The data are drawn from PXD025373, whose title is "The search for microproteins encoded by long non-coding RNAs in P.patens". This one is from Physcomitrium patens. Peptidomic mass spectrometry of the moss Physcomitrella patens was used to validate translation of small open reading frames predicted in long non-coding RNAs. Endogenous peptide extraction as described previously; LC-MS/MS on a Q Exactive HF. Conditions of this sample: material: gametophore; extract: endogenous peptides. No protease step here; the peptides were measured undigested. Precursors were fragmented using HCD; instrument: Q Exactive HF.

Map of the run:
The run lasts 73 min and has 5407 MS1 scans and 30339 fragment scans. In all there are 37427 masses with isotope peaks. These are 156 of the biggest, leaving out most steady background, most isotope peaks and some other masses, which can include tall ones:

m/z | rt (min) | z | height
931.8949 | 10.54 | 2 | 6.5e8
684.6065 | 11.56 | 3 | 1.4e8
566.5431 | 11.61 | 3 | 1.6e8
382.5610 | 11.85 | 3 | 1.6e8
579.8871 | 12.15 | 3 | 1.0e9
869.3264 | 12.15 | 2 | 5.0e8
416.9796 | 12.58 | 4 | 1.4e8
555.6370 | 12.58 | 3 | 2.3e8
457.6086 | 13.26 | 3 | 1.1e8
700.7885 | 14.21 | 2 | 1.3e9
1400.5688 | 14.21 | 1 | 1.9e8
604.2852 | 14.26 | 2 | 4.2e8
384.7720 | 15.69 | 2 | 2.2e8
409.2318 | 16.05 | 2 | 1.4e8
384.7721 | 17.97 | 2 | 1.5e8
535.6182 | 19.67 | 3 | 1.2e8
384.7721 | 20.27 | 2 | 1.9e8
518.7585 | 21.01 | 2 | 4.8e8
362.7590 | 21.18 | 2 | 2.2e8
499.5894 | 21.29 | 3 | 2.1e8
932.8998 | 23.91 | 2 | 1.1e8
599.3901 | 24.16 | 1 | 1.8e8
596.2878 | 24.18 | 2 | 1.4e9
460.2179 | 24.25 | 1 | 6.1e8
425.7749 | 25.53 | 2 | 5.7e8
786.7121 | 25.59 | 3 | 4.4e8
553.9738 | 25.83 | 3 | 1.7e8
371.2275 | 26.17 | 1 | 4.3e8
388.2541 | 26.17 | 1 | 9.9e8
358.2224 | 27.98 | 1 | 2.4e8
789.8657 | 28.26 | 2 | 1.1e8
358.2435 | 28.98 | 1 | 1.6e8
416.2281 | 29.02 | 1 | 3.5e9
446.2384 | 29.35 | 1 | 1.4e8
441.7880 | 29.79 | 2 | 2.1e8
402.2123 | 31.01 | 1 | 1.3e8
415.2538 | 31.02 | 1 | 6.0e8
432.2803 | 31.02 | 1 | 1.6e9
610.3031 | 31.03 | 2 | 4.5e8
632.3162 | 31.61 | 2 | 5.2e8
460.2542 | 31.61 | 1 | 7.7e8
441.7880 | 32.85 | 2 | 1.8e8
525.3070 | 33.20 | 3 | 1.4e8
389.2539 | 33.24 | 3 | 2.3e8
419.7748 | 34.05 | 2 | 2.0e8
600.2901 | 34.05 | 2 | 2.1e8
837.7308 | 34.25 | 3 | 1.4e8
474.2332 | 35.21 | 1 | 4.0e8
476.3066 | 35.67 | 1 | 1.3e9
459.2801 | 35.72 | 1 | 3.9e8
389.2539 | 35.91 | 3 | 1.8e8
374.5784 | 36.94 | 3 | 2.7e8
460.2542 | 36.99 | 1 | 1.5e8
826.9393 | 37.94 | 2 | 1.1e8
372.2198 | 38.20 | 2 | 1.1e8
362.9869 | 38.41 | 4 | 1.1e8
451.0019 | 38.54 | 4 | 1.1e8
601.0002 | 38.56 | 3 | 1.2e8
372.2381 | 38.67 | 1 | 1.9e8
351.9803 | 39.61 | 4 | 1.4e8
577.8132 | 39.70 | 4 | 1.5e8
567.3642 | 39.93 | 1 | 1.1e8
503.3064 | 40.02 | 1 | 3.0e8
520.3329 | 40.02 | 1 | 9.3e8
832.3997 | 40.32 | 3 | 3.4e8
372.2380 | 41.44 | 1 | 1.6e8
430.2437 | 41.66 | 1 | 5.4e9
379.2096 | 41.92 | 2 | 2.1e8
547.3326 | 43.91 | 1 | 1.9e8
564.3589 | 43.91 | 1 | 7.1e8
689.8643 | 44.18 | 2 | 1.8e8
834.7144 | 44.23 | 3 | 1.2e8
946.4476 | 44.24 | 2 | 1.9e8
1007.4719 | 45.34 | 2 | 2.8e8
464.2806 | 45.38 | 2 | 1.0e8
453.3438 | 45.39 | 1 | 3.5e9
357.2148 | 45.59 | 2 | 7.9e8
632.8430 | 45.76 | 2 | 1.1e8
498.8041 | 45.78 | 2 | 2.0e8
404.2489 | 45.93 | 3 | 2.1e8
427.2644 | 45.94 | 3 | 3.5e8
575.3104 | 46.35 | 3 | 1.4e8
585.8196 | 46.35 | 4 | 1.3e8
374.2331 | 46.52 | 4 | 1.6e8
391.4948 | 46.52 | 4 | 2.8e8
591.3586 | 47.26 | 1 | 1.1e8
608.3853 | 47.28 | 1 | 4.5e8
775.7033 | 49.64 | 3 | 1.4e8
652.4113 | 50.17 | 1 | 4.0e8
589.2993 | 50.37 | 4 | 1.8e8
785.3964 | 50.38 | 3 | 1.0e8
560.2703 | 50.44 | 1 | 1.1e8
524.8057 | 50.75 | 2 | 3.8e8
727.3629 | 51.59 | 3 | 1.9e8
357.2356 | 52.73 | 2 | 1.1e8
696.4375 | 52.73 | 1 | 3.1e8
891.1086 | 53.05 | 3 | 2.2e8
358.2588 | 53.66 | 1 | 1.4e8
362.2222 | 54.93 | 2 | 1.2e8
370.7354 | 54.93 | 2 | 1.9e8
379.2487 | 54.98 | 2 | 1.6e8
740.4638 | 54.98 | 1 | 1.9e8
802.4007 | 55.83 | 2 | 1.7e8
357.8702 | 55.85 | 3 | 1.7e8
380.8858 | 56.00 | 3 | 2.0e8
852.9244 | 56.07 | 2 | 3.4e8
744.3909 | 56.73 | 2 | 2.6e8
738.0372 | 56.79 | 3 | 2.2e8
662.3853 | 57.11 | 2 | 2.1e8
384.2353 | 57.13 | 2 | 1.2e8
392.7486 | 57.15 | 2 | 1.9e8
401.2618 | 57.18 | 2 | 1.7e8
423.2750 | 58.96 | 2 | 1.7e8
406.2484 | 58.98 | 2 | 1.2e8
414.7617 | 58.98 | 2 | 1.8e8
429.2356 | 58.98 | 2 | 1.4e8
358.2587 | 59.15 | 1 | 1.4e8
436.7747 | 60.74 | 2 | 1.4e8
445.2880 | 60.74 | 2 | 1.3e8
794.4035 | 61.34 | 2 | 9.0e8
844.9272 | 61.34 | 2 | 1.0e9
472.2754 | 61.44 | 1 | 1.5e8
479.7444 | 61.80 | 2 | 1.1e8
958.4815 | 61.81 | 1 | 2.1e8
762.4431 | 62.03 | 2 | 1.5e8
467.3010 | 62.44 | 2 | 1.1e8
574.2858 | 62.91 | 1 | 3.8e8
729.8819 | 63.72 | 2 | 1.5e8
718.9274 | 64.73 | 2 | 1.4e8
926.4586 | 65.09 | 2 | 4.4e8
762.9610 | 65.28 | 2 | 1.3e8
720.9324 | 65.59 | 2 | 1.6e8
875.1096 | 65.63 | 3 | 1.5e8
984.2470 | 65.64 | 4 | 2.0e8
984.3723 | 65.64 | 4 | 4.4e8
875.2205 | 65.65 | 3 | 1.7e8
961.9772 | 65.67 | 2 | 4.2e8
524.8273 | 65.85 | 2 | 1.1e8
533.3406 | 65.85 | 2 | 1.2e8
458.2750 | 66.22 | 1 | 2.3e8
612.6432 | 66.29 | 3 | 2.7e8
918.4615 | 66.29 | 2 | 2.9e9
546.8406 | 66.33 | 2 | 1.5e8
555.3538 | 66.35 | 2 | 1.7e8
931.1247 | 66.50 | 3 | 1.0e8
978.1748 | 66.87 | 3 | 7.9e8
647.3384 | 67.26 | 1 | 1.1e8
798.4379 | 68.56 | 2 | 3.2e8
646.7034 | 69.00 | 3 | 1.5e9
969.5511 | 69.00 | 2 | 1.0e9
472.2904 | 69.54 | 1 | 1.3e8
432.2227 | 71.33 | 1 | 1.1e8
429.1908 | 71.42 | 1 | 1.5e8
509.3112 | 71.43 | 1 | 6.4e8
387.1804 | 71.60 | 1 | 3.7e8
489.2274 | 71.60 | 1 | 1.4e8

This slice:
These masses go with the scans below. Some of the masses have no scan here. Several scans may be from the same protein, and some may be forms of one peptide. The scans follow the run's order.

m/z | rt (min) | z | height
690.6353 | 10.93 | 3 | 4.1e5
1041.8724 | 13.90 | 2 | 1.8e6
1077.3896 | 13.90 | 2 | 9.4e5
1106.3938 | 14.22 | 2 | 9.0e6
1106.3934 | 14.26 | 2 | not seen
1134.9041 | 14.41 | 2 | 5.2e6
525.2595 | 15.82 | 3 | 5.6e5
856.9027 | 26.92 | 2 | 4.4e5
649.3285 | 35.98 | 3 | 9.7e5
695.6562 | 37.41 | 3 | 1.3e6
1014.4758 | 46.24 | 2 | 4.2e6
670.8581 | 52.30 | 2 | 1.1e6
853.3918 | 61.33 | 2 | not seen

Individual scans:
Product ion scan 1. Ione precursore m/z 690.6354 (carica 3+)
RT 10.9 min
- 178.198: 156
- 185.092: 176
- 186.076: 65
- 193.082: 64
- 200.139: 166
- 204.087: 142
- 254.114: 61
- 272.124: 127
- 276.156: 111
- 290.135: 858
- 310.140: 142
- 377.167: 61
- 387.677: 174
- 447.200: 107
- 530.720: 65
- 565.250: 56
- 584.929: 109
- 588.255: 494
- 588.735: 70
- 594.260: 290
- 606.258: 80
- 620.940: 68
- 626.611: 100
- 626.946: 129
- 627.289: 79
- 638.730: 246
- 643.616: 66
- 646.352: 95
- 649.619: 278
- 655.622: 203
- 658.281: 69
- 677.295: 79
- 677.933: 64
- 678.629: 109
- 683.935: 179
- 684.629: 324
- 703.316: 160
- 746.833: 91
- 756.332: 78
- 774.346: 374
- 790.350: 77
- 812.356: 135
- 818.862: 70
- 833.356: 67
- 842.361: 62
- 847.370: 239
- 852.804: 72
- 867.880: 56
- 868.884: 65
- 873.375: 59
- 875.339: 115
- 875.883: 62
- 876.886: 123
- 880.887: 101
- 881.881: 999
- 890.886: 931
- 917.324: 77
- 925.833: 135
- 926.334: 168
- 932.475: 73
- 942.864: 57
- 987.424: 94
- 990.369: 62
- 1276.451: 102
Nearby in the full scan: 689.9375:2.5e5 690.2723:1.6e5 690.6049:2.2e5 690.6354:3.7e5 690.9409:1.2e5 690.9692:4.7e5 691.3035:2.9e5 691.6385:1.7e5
What each peak is:
m/z 193.082: y_2+
m/z 290.135: y_3+
m/z 377.167: y_4+
m/z 812.356: y_17++
m/z 880.887: y_18++
m/z 658.281: y_20+++
m/z 310.140: b_3+
m/z 447.200: b_4+
m/z 756.332: b_7+
m/z 703.316: b_13++
m/z 746.833: b_14++
m/z 790.350: b_15++
m/z 818.862: b_16++
m/z 847.370: b_17++
m/z 890.886: b_18++
m/z 272.124: y_3-H2O+
m/z 881.881: b_18-H2O++
m/z 684.629: p-H2O+++
m/z 185.092: SP internal
Top hit: PPDHPPDRPDSGHSSGGSPSS
Certainty: 99%
Competing matches: none

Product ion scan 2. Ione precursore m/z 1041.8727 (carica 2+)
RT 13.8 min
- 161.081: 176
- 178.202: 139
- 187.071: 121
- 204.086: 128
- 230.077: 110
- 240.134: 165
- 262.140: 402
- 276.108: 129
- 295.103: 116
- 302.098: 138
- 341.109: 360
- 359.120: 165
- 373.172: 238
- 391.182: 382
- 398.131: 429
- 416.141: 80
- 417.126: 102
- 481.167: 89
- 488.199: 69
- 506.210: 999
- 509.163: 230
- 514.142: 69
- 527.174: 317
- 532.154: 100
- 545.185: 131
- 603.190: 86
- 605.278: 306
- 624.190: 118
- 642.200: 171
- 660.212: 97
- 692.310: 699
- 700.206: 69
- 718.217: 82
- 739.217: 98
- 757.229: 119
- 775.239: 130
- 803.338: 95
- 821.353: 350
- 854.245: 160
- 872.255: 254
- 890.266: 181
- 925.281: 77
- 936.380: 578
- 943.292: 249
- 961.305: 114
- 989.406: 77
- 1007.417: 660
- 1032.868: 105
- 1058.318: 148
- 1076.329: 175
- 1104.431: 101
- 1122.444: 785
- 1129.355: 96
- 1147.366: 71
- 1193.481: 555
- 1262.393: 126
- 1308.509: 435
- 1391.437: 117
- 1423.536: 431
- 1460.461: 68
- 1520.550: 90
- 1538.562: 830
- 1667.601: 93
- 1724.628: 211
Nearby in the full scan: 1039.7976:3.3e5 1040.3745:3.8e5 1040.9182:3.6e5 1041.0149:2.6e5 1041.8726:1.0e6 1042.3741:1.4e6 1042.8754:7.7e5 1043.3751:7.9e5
What each peak is:
m/z 262.140: y_2+
m/z 391.182: y_3+
m/z 506.210: y_4+
m/z 605.278: y_5+
m/z 692.310: y_6+
m/z 821.353: y_7+
m/z 936.380: y_8+
m/z 1007.417: y_9+
m/z 1122.444: y_10+
m/z 1193.481: y_11+
m/z 1308.509: y_12+
m/z 1423.536: y_13+
m/z 1538.562: y_14+
m/z 1667.601: y_15+
m/z 1724.628: y_16+
m/z 187.071: b_2+
m/z 359.120: b_4+
m/z 416.141: b_5+
m/z 545.185: b_6+
m/z 660.212: b_7+
m/z 775.239: b_8+
m/z 890.266: b_9+
m/z 961.305: b_10+
m/z 1076.329: b_11+
m/z 1147.366: b_12+
m/z 1262.393: b_13+
m/z 1391.437: b_14+
m/z 373.172: y_3-H2O+
m/z 488.199: y_4-H2O+
m/z 803.338: y_7-H2O+
m/z 989.406: y_9-H2O+
m/z 1104.431: y_10-H2O+
m/z 1520.550: y_14-H2O+
m/z 341.109: b_4-H2O+
m/z 398.131: b_5-H2O+
m/z 527.174: b_6-H2O+
m/z 642.200: b_7-H2O+
m/z 757.229: b_8-H2O+
m/z 872.255: b_9-H2O+
m/z 943.292: b_10-H2O+
m/z 1058.318: b_11-H2O+
m/z 1129.355: b_12-H2O+
m/z 1460.461: b_15-H2O+
m/z 1032.868: p-H2O++
m/z 230.077: GGD internal
m/z 302.098: DGE internal
m/z 417.126: DGED internal
Top hit: EGGDGEDDDADADESVDEKD
Certainty: 99%
Competing matches: none

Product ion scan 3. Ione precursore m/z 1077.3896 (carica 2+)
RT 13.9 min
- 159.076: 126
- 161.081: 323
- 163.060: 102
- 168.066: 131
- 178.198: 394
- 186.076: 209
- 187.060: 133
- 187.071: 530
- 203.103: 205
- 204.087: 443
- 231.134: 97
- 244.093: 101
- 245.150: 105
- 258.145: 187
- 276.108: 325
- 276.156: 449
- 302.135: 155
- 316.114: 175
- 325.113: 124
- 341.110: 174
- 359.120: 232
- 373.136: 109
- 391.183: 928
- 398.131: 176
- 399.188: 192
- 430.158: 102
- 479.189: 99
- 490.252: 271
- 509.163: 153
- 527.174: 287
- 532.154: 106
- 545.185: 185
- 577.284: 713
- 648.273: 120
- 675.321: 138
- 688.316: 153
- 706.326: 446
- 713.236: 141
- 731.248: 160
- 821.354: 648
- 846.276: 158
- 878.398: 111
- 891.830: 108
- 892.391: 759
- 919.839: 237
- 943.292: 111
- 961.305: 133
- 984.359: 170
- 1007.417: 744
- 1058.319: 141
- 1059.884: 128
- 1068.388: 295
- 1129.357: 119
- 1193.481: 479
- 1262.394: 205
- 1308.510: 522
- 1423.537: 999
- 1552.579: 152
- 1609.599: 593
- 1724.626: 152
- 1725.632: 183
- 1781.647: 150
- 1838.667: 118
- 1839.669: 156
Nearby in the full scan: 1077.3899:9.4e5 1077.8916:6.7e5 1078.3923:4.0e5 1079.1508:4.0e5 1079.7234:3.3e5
What each peak is:
m/z 276.156: y_2+
m/z 391.183: y_3+
m/z 490.252: y_4+
m/z 577.284: y_5+
m/z 706.326: y_6+
m/z 821.354: y_7+
m/z 892.391: y_8+
m/z 1007.417: y_9+
m/z 1193.481: y_11+
m/z 1308.510: y_12+
m/z 1423.537: y_13+
m/z 1552.579: y_14+
m/z 1609.599: y_15+
m/z 1724.626: y_16+
m/z 1781.647: y_17+
m/z 1838.667: y_18+
m/z 919.839: y_18++
m/z 984.359: y_19++
m/z 187.071: b_2+
m/z 316.114: b_3+
m/z 373.136: b_4+
m/z 430.158: b_5+
m/z 545.185: b_6+
m/z 731.248: b_8+
m/z 846.276: b_9+
m/z 961.305: b_10+
m/z 1262.394: b_13+
m/z 258.145: y_2-H2O+
m/z 688.316: y_6-H2O+
m/z 527.174: b_6-H2O+
m/z 713.236: b_8-H2O+
m/z 943.292: b_10-H2O+
m/z 1058.319: b_11-H2O+
m/z 1129.357: b_12-H2O+
m/z 159.076: a_2+
m/z 1068.388: p-H2O++
m/z 244.093: EGG internal
m/z 302.135: SVD internal
m/z 359.120: EGGD internal
m/z 1725.632: y_16+ 13C
m/z 1839.669: y_18+ 13C
Top hit: GEEGGDGEDDDADADESVDEK
Certainty: 99%
Competing matches: none

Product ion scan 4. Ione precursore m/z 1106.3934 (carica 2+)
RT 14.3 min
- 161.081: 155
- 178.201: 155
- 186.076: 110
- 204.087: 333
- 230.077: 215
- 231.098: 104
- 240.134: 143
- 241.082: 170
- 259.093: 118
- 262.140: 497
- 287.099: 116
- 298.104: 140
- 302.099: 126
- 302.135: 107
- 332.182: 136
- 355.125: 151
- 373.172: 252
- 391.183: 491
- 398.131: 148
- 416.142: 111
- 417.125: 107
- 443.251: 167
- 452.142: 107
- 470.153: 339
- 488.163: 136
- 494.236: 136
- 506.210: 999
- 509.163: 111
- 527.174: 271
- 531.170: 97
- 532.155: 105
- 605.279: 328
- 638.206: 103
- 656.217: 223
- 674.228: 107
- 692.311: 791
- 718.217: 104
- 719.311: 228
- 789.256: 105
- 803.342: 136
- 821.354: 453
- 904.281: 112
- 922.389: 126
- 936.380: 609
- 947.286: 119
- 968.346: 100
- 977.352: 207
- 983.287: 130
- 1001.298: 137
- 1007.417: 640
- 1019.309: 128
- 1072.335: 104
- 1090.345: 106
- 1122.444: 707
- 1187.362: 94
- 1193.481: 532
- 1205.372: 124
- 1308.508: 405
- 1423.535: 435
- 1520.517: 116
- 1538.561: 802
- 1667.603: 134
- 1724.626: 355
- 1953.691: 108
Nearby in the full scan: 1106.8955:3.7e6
Relative to scan 2, this peptide measures about 129.04 Da heavier. Shared peaks include scan 2's y_9+, y_10+, y_11+, y_12+, y_13+, y_14+, y_15+ and y_16+. Moved by the same mass: that scan's b_4+ to 488.163 (b_5+ here), b_6+ to 674.228 (b_7+ here), b_7+ to 789.256 (b_8+ here), b_8+ to 904.281 (b_9+ here), b_9+ to 1019.309 (b_10+ here).
What each peak is:
m/z 262.140: y_2+
m/z 391.183: y_3+
m/z 506.210: y_4+
m/z 605.279: y_5+
m/z 692.311: y_6+
m/z 821.354: y_7+
m/z 936.380: y_8+
m/z 1007.417: y_9+
m/z 1122.444: y_10+
m/z 1193.481: y_11+
m/z 1308.508: y_12+
m/z 1423.535: y_13+
m/z 1538.561: y_14+
m/z 1667.603: y_15+
m/z 1724.626: y_16+
m/z 1953.691: y_19+
m/z 977.352: y_19++
m/z 259.093: b_2+
m/z 488.163: b_5+
m/z 674.228: b_7+
m/z 789.256: b_8+
m/z 904.281: b_9+
m/z 1019.309: b_10+
m/z 1090.345: b_11+
m/z 1205.372: b_12+
m/z 373.172: y_3-H2O+
m/z 803.342: y_7-H2O+
m/z 968.346: y_19-H2O++
m/z 241.082: b_2-H2O+
m/z 298.104: b_3-H2O+
m/z 355.125: b_4-H2O+
m/z 470.153: b_5-H2O+
m/z 527.174: b_6-H2O+
m/z 656.217: b_7-H2O+
m/z 1001.298: b_10-H2O+
m/z 1072.335: b_11-H2O+
m/z 1187.362: b_12-H2O+
m/z 231.098: a_2+
m/z 230.077: GGD internal
m/z 287.099: GGDG internal
m/z 302.099: DGE internal
m/z 302.135: SVD internal
m/z 417.125: DGED internal
Top hit: EEGGDGEDDDADADESVDEKD
Certainty: 99%
Competing matches: none

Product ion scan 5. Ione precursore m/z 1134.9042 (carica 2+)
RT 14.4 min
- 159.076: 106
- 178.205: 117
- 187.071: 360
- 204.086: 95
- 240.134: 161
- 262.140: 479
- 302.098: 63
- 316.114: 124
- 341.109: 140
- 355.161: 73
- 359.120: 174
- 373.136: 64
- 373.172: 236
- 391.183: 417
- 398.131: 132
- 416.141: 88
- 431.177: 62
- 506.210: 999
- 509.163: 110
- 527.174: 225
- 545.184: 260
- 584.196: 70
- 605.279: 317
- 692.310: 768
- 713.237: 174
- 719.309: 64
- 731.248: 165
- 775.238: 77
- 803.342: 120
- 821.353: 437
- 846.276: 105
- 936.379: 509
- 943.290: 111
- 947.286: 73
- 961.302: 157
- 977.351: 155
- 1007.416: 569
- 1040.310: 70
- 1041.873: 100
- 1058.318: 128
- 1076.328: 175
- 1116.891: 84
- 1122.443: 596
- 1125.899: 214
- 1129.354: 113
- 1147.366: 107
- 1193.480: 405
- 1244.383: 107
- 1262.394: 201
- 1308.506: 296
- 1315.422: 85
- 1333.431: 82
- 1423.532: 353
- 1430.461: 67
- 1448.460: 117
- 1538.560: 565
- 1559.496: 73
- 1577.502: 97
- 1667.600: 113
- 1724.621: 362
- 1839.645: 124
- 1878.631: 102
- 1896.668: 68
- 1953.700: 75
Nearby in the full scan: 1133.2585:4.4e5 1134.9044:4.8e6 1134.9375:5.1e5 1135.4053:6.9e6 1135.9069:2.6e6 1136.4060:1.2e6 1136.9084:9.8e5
Compared with scan 4, this peptide measures about 57.02 Da heavier. Shared peaks include that scan's y_11+, y_12+, y_13+, y_14+, y_15+, y_16+, y_19+ and y_19++. Moved by the same mass: that scan's b_2+ to 316.114 (b_3+ here), b_5+ to 545.184 (b_6+ here), b_7+ to 731.248 (b_8+ here), b_8+ to 846.276 (b_9+ here), b_9+ to 961.302 (b_10+ here).
What each peak is:
m/z 262.140: y_2+
m/z 391.183: y_3+
m/z 506.210: y_4+
m/z 605.279: y_5+
m/z 692.310: y_6+
m/z 821.353: y_7+
m/z 936.379: y_8+
m/z 1007.416: y_9+
m/z 1122.443: y_10+
m/z 1193.480: y_11+
m/z 1308.506: y_12+
m/z 1423.532: y_13+
m/z 1538.560: y_14+
m/z 1667.600: y_15+
m/z 1724.621: y_16+
m/z 1839.645: y_17+
m/z 1896.668: y_18+
m/z 1953.700: y_19+
m/z 977.351: y_19++
m/z 1041.873: y_20++
m/z 187.071: b_2+
m/z 316.114: b_3+
m/z 373.136: b_4+
m/z 545.184: b_6+
m/z 731.248: b_8+
m/z 846.276: b_9+
m/z 961.302: b_10+
m/z 1076.328: b_11+
m/z 1147.366: b_12+
m/z 1262.394: b_13+
m/z 1333.431: b_14+
m/z 1448.460: b_15+
m/z 1577.502: b_16+
m/z 1878.631: b_19+
m/z 373.172: y_3-H2O+
m/z 803.342: y_7-H2O+
m/z 527.174: b_6-H2O+
m/z 584.196: b_7-H2O+
m/z 713.237: b_8-H2O+
m/z 943.290: b_10-H2O+
m/z 1058.318: b_11-H2O+
m/z 1129.354: b_12-H2O+
m/z 1244.383: b_13-H2O+
m/z 1315.422: b_14-H2O+
m/z 1559.496: b_16-H2O+
m/z 159.076: a_2+
m/z 1125.899: p-H2O++
m/z 302.098: DGE internal
m/z 359.120: EGGD internal
m/z 431.177: DESV internal
Top hit: GEEGGDGEDDDADADESVDEKD
Certainty: 99%
Competing matches: none

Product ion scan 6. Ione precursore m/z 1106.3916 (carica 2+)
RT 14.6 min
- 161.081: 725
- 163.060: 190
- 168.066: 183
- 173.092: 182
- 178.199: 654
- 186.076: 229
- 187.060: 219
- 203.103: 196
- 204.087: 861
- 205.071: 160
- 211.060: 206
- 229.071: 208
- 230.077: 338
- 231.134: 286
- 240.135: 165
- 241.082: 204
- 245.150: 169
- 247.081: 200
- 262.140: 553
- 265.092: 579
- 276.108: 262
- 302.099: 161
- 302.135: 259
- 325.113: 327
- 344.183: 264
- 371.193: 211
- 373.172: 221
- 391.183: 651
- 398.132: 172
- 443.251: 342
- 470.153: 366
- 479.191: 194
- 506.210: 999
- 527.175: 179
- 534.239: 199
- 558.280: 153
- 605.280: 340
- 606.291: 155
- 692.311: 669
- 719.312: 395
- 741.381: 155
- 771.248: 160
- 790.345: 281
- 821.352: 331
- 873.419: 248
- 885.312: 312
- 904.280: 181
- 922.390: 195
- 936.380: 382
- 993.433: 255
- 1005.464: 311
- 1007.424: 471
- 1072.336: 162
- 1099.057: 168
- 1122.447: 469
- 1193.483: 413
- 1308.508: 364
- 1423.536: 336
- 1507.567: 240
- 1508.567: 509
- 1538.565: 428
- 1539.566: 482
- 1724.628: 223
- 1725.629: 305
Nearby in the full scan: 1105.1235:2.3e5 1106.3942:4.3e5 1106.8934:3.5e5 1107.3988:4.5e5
The same precursor as scan 4 and at about the same time. Recurring here: that scan's y_8+, y_9+, y_10+, y_11+, y_12+, y_13+, y_14+ and y_16+.
What each peak is:
m/z 262.140: y_2+
m/z 391.183: y_3+
m/z 506.210: y_4+
m/z 605.280: y_5+
m/z 692.311: y_6+
m/z 821.352: y_7+
m/z 936.380: y_8+
m/z 1007.424: y_9+
m/z 1122.447: y_10+
m/z 1193.483: y_11+
m/z 1308.508: y_12+
m/z 1423.536: y_13+
m/z 1538.565: y_14+
m/z 1724.628: y_16+
m/z 904.280: b_9+
m/z 373.172: y_3-H2O+
m/z 241.082: b_2-H2O+
m/z 470.153: b_5-H2O+
m/z 527.175: b_6-H2O+
m/z 771.248: b_8-H2O+
m/z 1072.336: b_11-H2O+
m/z 230.077: GGD internal
m/z 302.099: DGE internal
m/z 302.135: SVD internal
m/z 1539.566: y_14+ 13C
m/z 1725.629: y_16+ 13C
Top hit: EEGGDGEDDDADADESVDEKD
Certainty: 99%
Competing matches: none

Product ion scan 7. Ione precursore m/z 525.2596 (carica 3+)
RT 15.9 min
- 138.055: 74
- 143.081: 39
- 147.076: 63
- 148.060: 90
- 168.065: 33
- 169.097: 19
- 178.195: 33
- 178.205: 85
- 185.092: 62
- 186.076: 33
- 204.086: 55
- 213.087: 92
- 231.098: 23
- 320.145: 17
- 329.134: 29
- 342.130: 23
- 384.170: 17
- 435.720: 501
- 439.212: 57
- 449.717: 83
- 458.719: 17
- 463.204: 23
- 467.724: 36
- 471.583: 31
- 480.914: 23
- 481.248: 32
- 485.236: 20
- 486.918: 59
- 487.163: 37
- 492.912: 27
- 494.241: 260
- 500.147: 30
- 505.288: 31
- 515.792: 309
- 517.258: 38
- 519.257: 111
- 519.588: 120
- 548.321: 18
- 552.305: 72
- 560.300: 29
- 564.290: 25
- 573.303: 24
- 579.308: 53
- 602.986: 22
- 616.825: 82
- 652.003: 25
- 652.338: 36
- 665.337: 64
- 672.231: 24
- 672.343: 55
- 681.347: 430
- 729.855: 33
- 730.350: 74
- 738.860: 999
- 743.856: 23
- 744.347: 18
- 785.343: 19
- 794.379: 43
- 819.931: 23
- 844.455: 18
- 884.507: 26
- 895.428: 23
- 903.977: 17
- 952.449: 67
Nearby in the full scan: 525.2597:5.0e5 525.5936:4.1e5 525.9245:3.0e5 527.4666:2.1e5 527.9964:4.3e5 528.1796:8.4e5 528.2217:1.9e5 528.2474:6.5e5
What each peak is:
m/z 844.455: y_7+
m/z 552.305: y_9++
m/z 616.825: y_10++
m/z 681.347: y_11++
m/z 738.860: y_12++
m/z 492.912: y_12+++
m/z 213.087: b_2+
m/z 342.130: b_3+
m/z 672.343: y_11-H2O++
m/z 729.855: y_12-H2O++
m/z 730.350: y_12-NH3++
m/z 185.092: a_2+
m/z 519.257: p-H2O+++
m/z 519.588: p-NH3+++
Top hit: PDEEKMTRRSPLD
Certainty: 95%
Competing matches: none

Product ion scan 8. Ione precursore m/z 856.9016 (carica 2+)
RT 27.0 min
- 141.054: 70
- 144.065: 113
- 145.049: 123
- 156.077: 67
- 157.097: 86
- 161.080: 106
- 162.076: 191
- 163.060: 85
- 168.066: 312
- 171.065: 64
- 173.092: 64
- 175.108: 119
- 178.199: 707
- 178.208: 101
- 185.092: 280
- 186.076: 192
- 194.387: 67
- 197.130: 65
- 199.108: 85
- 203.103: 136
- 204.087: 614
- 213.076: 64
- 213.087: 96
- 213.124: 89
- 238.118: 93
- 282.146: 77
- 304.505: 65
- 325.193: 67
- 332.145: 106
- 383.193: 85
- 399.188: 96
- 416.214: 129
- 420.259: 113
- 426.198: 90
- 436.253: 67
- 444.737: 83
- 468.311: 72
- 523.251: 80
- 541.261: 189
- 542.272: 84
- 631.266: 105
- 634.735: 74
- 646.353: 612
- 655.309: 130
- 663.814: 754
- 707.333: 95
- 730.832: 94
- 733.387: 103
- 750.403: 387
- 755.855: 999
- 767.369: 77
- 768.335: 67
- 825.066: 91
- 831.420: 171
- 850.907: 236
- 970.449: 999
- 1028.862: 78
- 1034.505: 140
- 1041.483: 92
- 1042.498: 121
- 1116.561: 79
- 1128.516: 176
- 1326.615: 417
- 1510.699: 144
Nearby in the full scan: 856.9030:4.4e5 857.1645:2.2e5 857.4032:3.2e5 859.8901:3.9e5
What each peak is:
m/z 156.077: y_1+
m/z 631.266: y_6+
m/z 970.449: y_9+
m/z 1041.483: y_10+
m/z 1128.516: y_11+
m/z 1326.615: y_13+
m/z 663.814: y_13++
m/z 707.333: y_14++
m/z 1510.699: y_15+
m/z 755.855: y_15++
m/z 203.103: b_2+
m/z 185.092: b_2-H2O+
m/z 282.146: b_3-H2O+
m/z 175.108: a_2+
m/z 383.193: TPSP internal
m/z 541.261: PSPTSA internal
Top hit: TTPSPTSAPELSTGTEH
Certainty: 99%
Competing matches: none

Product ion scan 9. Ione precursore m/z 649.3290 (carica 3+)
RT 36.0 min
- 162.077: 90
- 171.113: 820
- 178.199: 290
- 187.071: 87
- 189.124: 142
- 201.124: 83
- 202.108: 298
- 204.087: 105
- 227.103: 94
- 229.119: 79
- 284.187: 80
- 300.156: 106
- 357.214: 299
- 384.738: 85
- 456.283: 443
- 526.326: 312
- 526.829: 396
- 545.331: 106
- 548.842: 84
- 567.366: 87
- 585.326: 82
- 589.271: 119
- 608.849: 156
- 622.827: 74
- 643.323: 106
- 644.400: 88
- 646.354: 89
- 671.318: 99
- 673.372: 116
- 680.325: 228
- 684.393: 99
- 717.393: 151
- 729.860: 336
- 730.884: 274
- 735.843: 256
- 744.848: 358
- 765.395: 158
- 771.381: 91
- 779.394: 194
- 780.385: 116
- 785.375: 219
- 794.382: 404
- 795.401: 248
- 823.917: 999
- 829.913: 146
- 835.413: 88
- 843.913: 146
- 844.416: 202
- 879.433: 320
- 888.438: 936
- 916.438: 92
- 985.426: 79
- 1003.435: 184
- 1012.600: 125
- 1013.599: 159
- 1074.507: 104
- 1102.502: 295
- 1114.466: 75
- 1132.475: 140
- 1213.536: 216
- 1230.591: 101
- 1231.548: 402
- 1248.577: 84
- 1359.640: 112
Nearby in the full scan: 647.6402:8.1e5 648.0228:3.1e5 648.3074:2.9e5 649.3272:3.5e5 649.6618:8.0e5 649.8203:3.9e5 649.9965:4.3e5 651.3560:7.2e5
What each peak is:
m/z 189.124: y_2+
m/z 545.331: y_5+
m/z 644.400: y_6+
m/z 608.849: y_11++
m/z 673.372: y_12++
m/z 730.884: y_13++
m/z 795.401: y_14++
m/z 823.917: y_15++
m/z 888.438: y_16++
m/z 171.113: b_2+
m/z 300.156: b_3+
m/z 879.433: b_16++
m/z 643.323: p-H2O+++
m/z 357.214: EVK internal
m/z 456.283: VEVK internal
Top hit: GLEGEDETRSVEVKEVVA
Certainty: 99%
Competing matches: none

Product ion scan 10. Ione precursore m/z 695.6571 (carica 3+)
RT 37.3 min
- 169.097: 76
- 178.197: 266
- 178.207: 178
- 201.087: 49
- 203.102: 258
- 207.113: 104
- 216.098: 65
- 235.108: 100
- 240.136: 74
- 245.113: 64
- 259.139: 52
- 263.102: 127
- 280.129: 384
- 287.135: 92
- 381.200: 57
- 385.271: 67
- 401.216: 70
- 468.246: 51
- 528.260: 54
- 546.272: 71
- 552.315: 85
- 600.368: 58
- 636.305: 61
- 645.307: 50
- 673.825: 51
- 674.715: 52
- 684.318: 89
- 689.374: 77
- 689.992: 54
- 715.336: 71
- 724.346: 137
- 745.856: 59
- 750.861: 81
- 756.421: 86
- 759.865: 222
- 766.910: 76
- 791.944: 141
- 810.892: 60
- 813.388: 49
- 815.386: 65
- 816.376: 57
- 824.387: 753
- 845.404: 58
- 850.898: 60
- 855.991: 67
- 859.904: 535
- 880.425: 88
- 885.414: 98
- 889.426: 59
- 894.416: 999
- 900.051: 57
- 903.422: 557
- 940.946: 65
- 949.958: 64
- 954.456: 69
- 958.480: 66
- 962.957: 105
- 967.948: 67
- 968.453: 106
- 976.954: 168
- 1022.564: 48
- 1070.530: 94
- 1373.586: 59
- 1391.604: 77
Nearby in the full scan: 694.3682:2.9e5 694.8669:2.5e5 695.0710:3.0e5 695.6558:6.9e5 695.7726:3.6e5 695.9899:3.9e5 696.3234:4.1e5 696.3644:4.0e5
What each peak is:
m/z 280.129: y_2+
m/z 216.098: b_3+
m/z 287.135: b_4+
m/z 546.272: b_6+
m/z 645.307: b_12++
m/z 673.825: b_13++
m/z 724.346: b_14++
m/z 759.865: b_15++
m/z 824.387: b_16++
m/z 859.904: b_17++
m/z 903.422: b_18++
m/z 976.954: b_19++
m/z 263.102: y_2-NH3+
m/z 528.260: b_6-H2O+
m/z 636.305: b_12-H2O++
m/z 715.336: b_14-H2O++
m/z 750.861: b_15-H2O++
m/z 815.386: b_16-H2O++
m/z 850.898: b_17-H2O++
m/z 894.416: b_18-H2O++
m/z 967.948: b_19-H2O++
m/z 259.139: a_4+
m/z 201.087: AE internal
m/z 207.113: SF-CO internal
m/z 235.108: SF internal
m/z 968.453: b_19-H2O++ 13C
Top hit: ASGAKMEESIREGTAEASFN
Certainty: 99%
Competing matches: none

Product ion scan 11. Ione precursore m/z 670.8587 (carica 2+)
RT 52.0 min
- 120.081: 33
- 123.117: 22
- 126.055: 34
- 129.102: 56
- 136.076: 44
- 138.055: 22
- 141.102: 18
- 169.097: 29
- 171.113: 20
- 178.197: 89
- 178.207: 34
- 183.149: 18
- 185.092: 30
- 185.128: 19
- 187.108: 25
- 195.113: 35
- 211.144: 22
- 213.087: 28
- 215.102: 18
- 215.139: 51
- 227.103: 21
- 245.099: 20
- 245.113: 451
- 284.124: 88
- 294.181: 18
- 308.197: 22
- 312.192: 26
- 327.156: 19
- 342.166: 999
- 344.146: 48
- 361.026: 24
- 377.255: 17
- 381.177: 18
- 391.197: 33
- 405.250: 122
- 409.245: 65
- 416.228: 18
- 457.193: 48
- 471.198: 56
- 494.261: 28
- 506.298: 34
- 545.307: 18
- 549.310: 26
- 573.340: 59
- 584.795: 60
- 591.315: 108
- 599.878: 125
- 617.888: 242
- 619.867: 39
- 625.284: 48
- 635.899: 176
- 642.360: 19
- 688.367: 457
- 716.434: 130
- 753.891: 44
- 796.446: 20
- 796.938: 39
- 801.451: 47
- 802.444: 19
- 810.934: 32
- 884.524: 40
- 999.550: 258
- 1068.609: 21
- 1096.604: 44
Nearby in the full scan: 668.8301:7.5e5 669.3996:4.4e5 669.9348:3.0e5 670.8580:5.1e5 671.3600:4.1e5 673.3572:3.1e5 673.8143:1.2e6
What each peak is:
m/z 245.113: y_2+
m/z 342.166: y_3+
m/z 457.193: y_4+
m/z 625.284: y_6+
m/z 312.192: b_3+
m/z 409.245: b_4+
m/z 506.298: b_5+
m/z 716.434: b_7+
m/z 884.524: b_9+
m/z 999.550: b_10+
m/z 1096.604: b_11+
m/z 227.103: y_2-H2O+
m/z 294.181: b_3-H2O+
m/z 171.113: a_2+
m/z 1068.609: a_11+
m/z 141.102: PA-CO internal
m/z 169.097: PA internal
m/z 183.149: PL-CO internal
m/z 185.092: DP-CO internal
m/z 195.113: PP internal
m/z 211.144: PL internal
m/z 213.087: DP internal
m/z 284.124: PAD internal
m/z 308.197: PLP internal
m/z 381.177: PADP internal
m/z 405.250: PLPP internal
m/z 494.261: PLPAD internal
m/z 573.340: PPPLPA internal
m/z 591.315: PPLPAD internal
Top hit: TPLPPPLPADPPE
Certainty: 98%
Competing matches: none

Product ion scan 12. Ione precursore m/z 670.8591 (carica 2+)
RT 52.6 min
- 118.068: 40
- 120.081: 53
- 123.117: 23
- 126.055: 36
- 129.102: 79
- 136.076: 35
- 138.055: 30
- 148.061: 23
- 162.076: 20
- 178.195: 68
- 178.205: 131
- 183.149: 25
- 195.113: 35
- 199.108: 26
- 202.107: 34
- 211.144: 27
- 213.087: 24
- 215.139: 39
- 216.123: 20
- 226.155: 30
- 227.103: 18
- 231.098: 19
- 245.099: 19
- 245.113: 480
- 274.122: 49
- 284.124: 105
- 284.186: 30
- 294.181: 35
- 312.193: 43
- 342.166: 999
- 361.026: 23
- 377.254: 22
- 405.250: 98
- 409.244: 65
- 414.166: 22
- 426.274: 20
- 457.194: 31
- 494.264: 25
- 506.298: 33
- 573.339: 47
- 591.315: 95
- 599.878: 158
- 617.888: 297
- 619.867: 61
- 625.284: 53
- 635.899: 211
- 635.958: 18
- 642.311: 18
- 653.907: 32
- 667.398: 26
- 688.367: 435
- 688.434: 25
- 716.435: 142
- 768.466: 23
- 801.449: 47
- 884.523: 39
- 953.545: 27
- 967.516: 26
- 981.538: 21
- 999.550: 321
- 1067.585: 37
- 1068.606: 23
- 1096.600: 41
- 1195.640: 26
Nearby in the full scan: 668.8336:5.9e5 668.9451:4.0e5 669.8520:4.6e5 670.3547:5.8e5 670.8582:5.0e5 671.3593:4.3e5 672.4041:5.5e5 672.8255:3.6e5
The same precursor as scan 11. Shared peaks include that scan's b_7+, b_9+, b_10+, b_11+, y_2+, y_3+, y_4+ and y_6+.
What each peak is:
m/z 148.061: y_1+
m/z 245.113: y_2+
m/z 342.166: y_3+
m/z 457.194: y_4+
m/z 625.284: y_6+
m/z 199.108: b_2+
m/z 312.193: b_3+
m/z 409.244: b_4+
m/z 506.298: b_5+
m/z 716.435: b_7+
m/z 884.523: b_9+
m/z 999.550: b_10+
m/z 1096.600: b_11+
m/z 227.103: y_2-H2O+
m/z 294.181: b_3-H2O+
m/z 981.538: b_10-H2O+
m/z 1068.606: a_11+
m/z 183.149: PL-CO internal
m/z 195.113: PP internal
m/z 211.144: PL internal
m/z 213.087: DP internal
m/z 284.124: PAD internal
m/z 405.250: PLPP internal
m/z 494.264: PLPAD internal
m/z 573.339: PPPLPA internal
m/z 591.315: PPLPAD internal
Top hit: TPLPPPLPADPPE
Certainty: 99%
Competing matches: none

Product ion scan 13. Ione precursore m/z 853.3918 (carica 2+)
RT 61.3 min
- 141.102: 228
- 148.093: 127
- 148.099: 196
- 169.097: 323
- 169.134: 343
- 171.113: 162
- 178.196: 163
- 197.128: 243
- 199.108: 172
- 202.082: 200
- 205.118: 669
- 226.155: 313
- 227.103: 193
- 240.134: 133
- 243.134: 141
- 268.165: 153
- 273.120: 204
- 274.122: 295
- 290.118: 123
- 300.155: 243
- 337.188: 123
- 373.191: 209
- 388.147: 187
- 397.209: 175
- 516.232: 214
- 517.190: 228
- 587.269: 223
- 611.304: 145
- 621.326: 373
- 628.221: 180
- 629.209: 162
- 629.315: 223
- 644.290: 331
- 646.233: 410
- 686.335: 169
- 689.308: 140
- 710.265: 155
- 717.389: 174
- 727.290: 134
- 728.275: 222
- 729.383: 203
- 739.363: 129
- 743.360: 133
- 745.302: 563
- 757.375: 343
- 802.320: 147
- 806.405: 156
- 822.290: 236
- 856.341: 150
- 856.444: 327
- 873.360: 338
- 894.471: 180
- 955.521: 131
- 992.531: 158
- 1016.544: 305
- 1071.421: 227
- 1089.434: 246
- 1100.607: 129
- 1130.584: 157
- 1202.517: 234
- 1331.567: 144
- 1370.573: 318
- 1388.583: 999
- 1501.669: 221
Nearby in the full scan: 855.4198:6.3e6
What each peak is:
m/z 205.118: y_2+
m/z 202.082: b_2+
m/z 273.120: b_3+
m/z 388.147: b_4+
m/z 517.190: b_5+
m/z 646.233: b_6+
m/z 745.302: b_7+
m/z 802.320: b_8+
m/z 873.360: b_9+
m/z 1089.434: b_11+
m/z 1202.517: b_12+
m/z 1331.567: b_13+
m/z 1388.583: b_14+
m/z 1501.669: b_15+
m/z 628.221: b_6-H2O+
m/z 629.209: b_6-NH3+
m/z 727.290: b_7-H2O+
m/z 728.275: b_7-NH3+
m/z 856.341: b_9-NH3+
m/z 1071.421: b_11-H2O+
m/z 1370.573: b_14-H2O+
m/z 171.113: GL internal
m/z 243.134: EL internal
m/z 300.155: LEG internal
Top hit: SNADEEVGASELEGLVS
Certainty: 99%
Competing matches: none

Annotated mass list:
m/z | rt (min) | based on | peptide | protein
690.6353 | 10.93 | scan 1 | PPDHPPDRPDSGHSSGGSPSS | RING-type E3 ubiquitin transferase (A0A2K1JLU9)
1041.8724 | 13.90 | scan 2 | EGGDGEDDDADADESVDEKD | Protein disulfide-isomerase (A0A2K1IN50)
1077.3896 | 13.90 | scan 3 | GEEGGDGEDDDADADESVDEK | Protein disulfide-isomerase (A0A2K1IN50)
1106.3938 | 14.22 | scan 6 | EEGGDGEDDDADADESVDEKD | Protein disulfide-isomerase (A0A2K1IN50)
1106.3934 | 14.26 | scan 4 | EEGGDGEDDDADADESVDEKD | Protein disulfide-isomerase (A0A2K1IN50)
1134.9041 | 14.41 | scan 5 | GEEGGDGEDDDADADESVDEKD | Protein disulfide-isomerase (A0A2K1IN50)
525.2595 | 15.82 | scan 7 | PDEEKMTRRSPLD | Uncharacterized protein (A0A2K1LB54)
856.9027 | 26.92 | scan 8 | TTPSPTSAPELSTGTEH | RING-type E3 ubiquitin transferase (A0A2K1JLU9)
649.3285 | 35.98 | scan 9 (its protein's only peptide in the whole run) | GLEGEDETRSVEVKEVVA | Uncharacterized protein (A0A2K1J8J4) (rests on one peptide)
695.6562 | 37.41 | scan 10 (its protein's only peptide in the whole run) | ASGAKMEESIREGTAEASFN | Uncharacterized protein (A0A2K1JDB4) (rests on one peptide)
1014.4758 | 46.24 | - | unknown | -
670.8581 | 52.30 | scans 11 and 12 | TPLPPPLPADPPE | Uncharacterized protein (A0A2K1LB54)
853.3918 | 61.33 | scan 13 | SNADEEVGASELEGLVS | Protein disulfide-isomerase (A0A2K1IN50)

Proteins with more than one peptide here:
- Scans 1 and 8: 2 peptides of RING-type E3 ubiquitin transferase (PHYPA_017350, A0A2K1JLU9). These scans cover residues 304-324 and 331-347 of its 347 residues.
- Scans 2, 3, 4, 5, 6 and 13: 5 peptides of Protein disulfide-isomerase (LOC112275022, A0A2K1IN50). These scans cover residues 30-68 of its 572 residues.
- Scans 7, 11 and 12: 2 peptides of Uncharacterized protein (LOC112294563, A0A2K1LB54). These scans cover residues 66-78 and 103-115 of its 141 residues.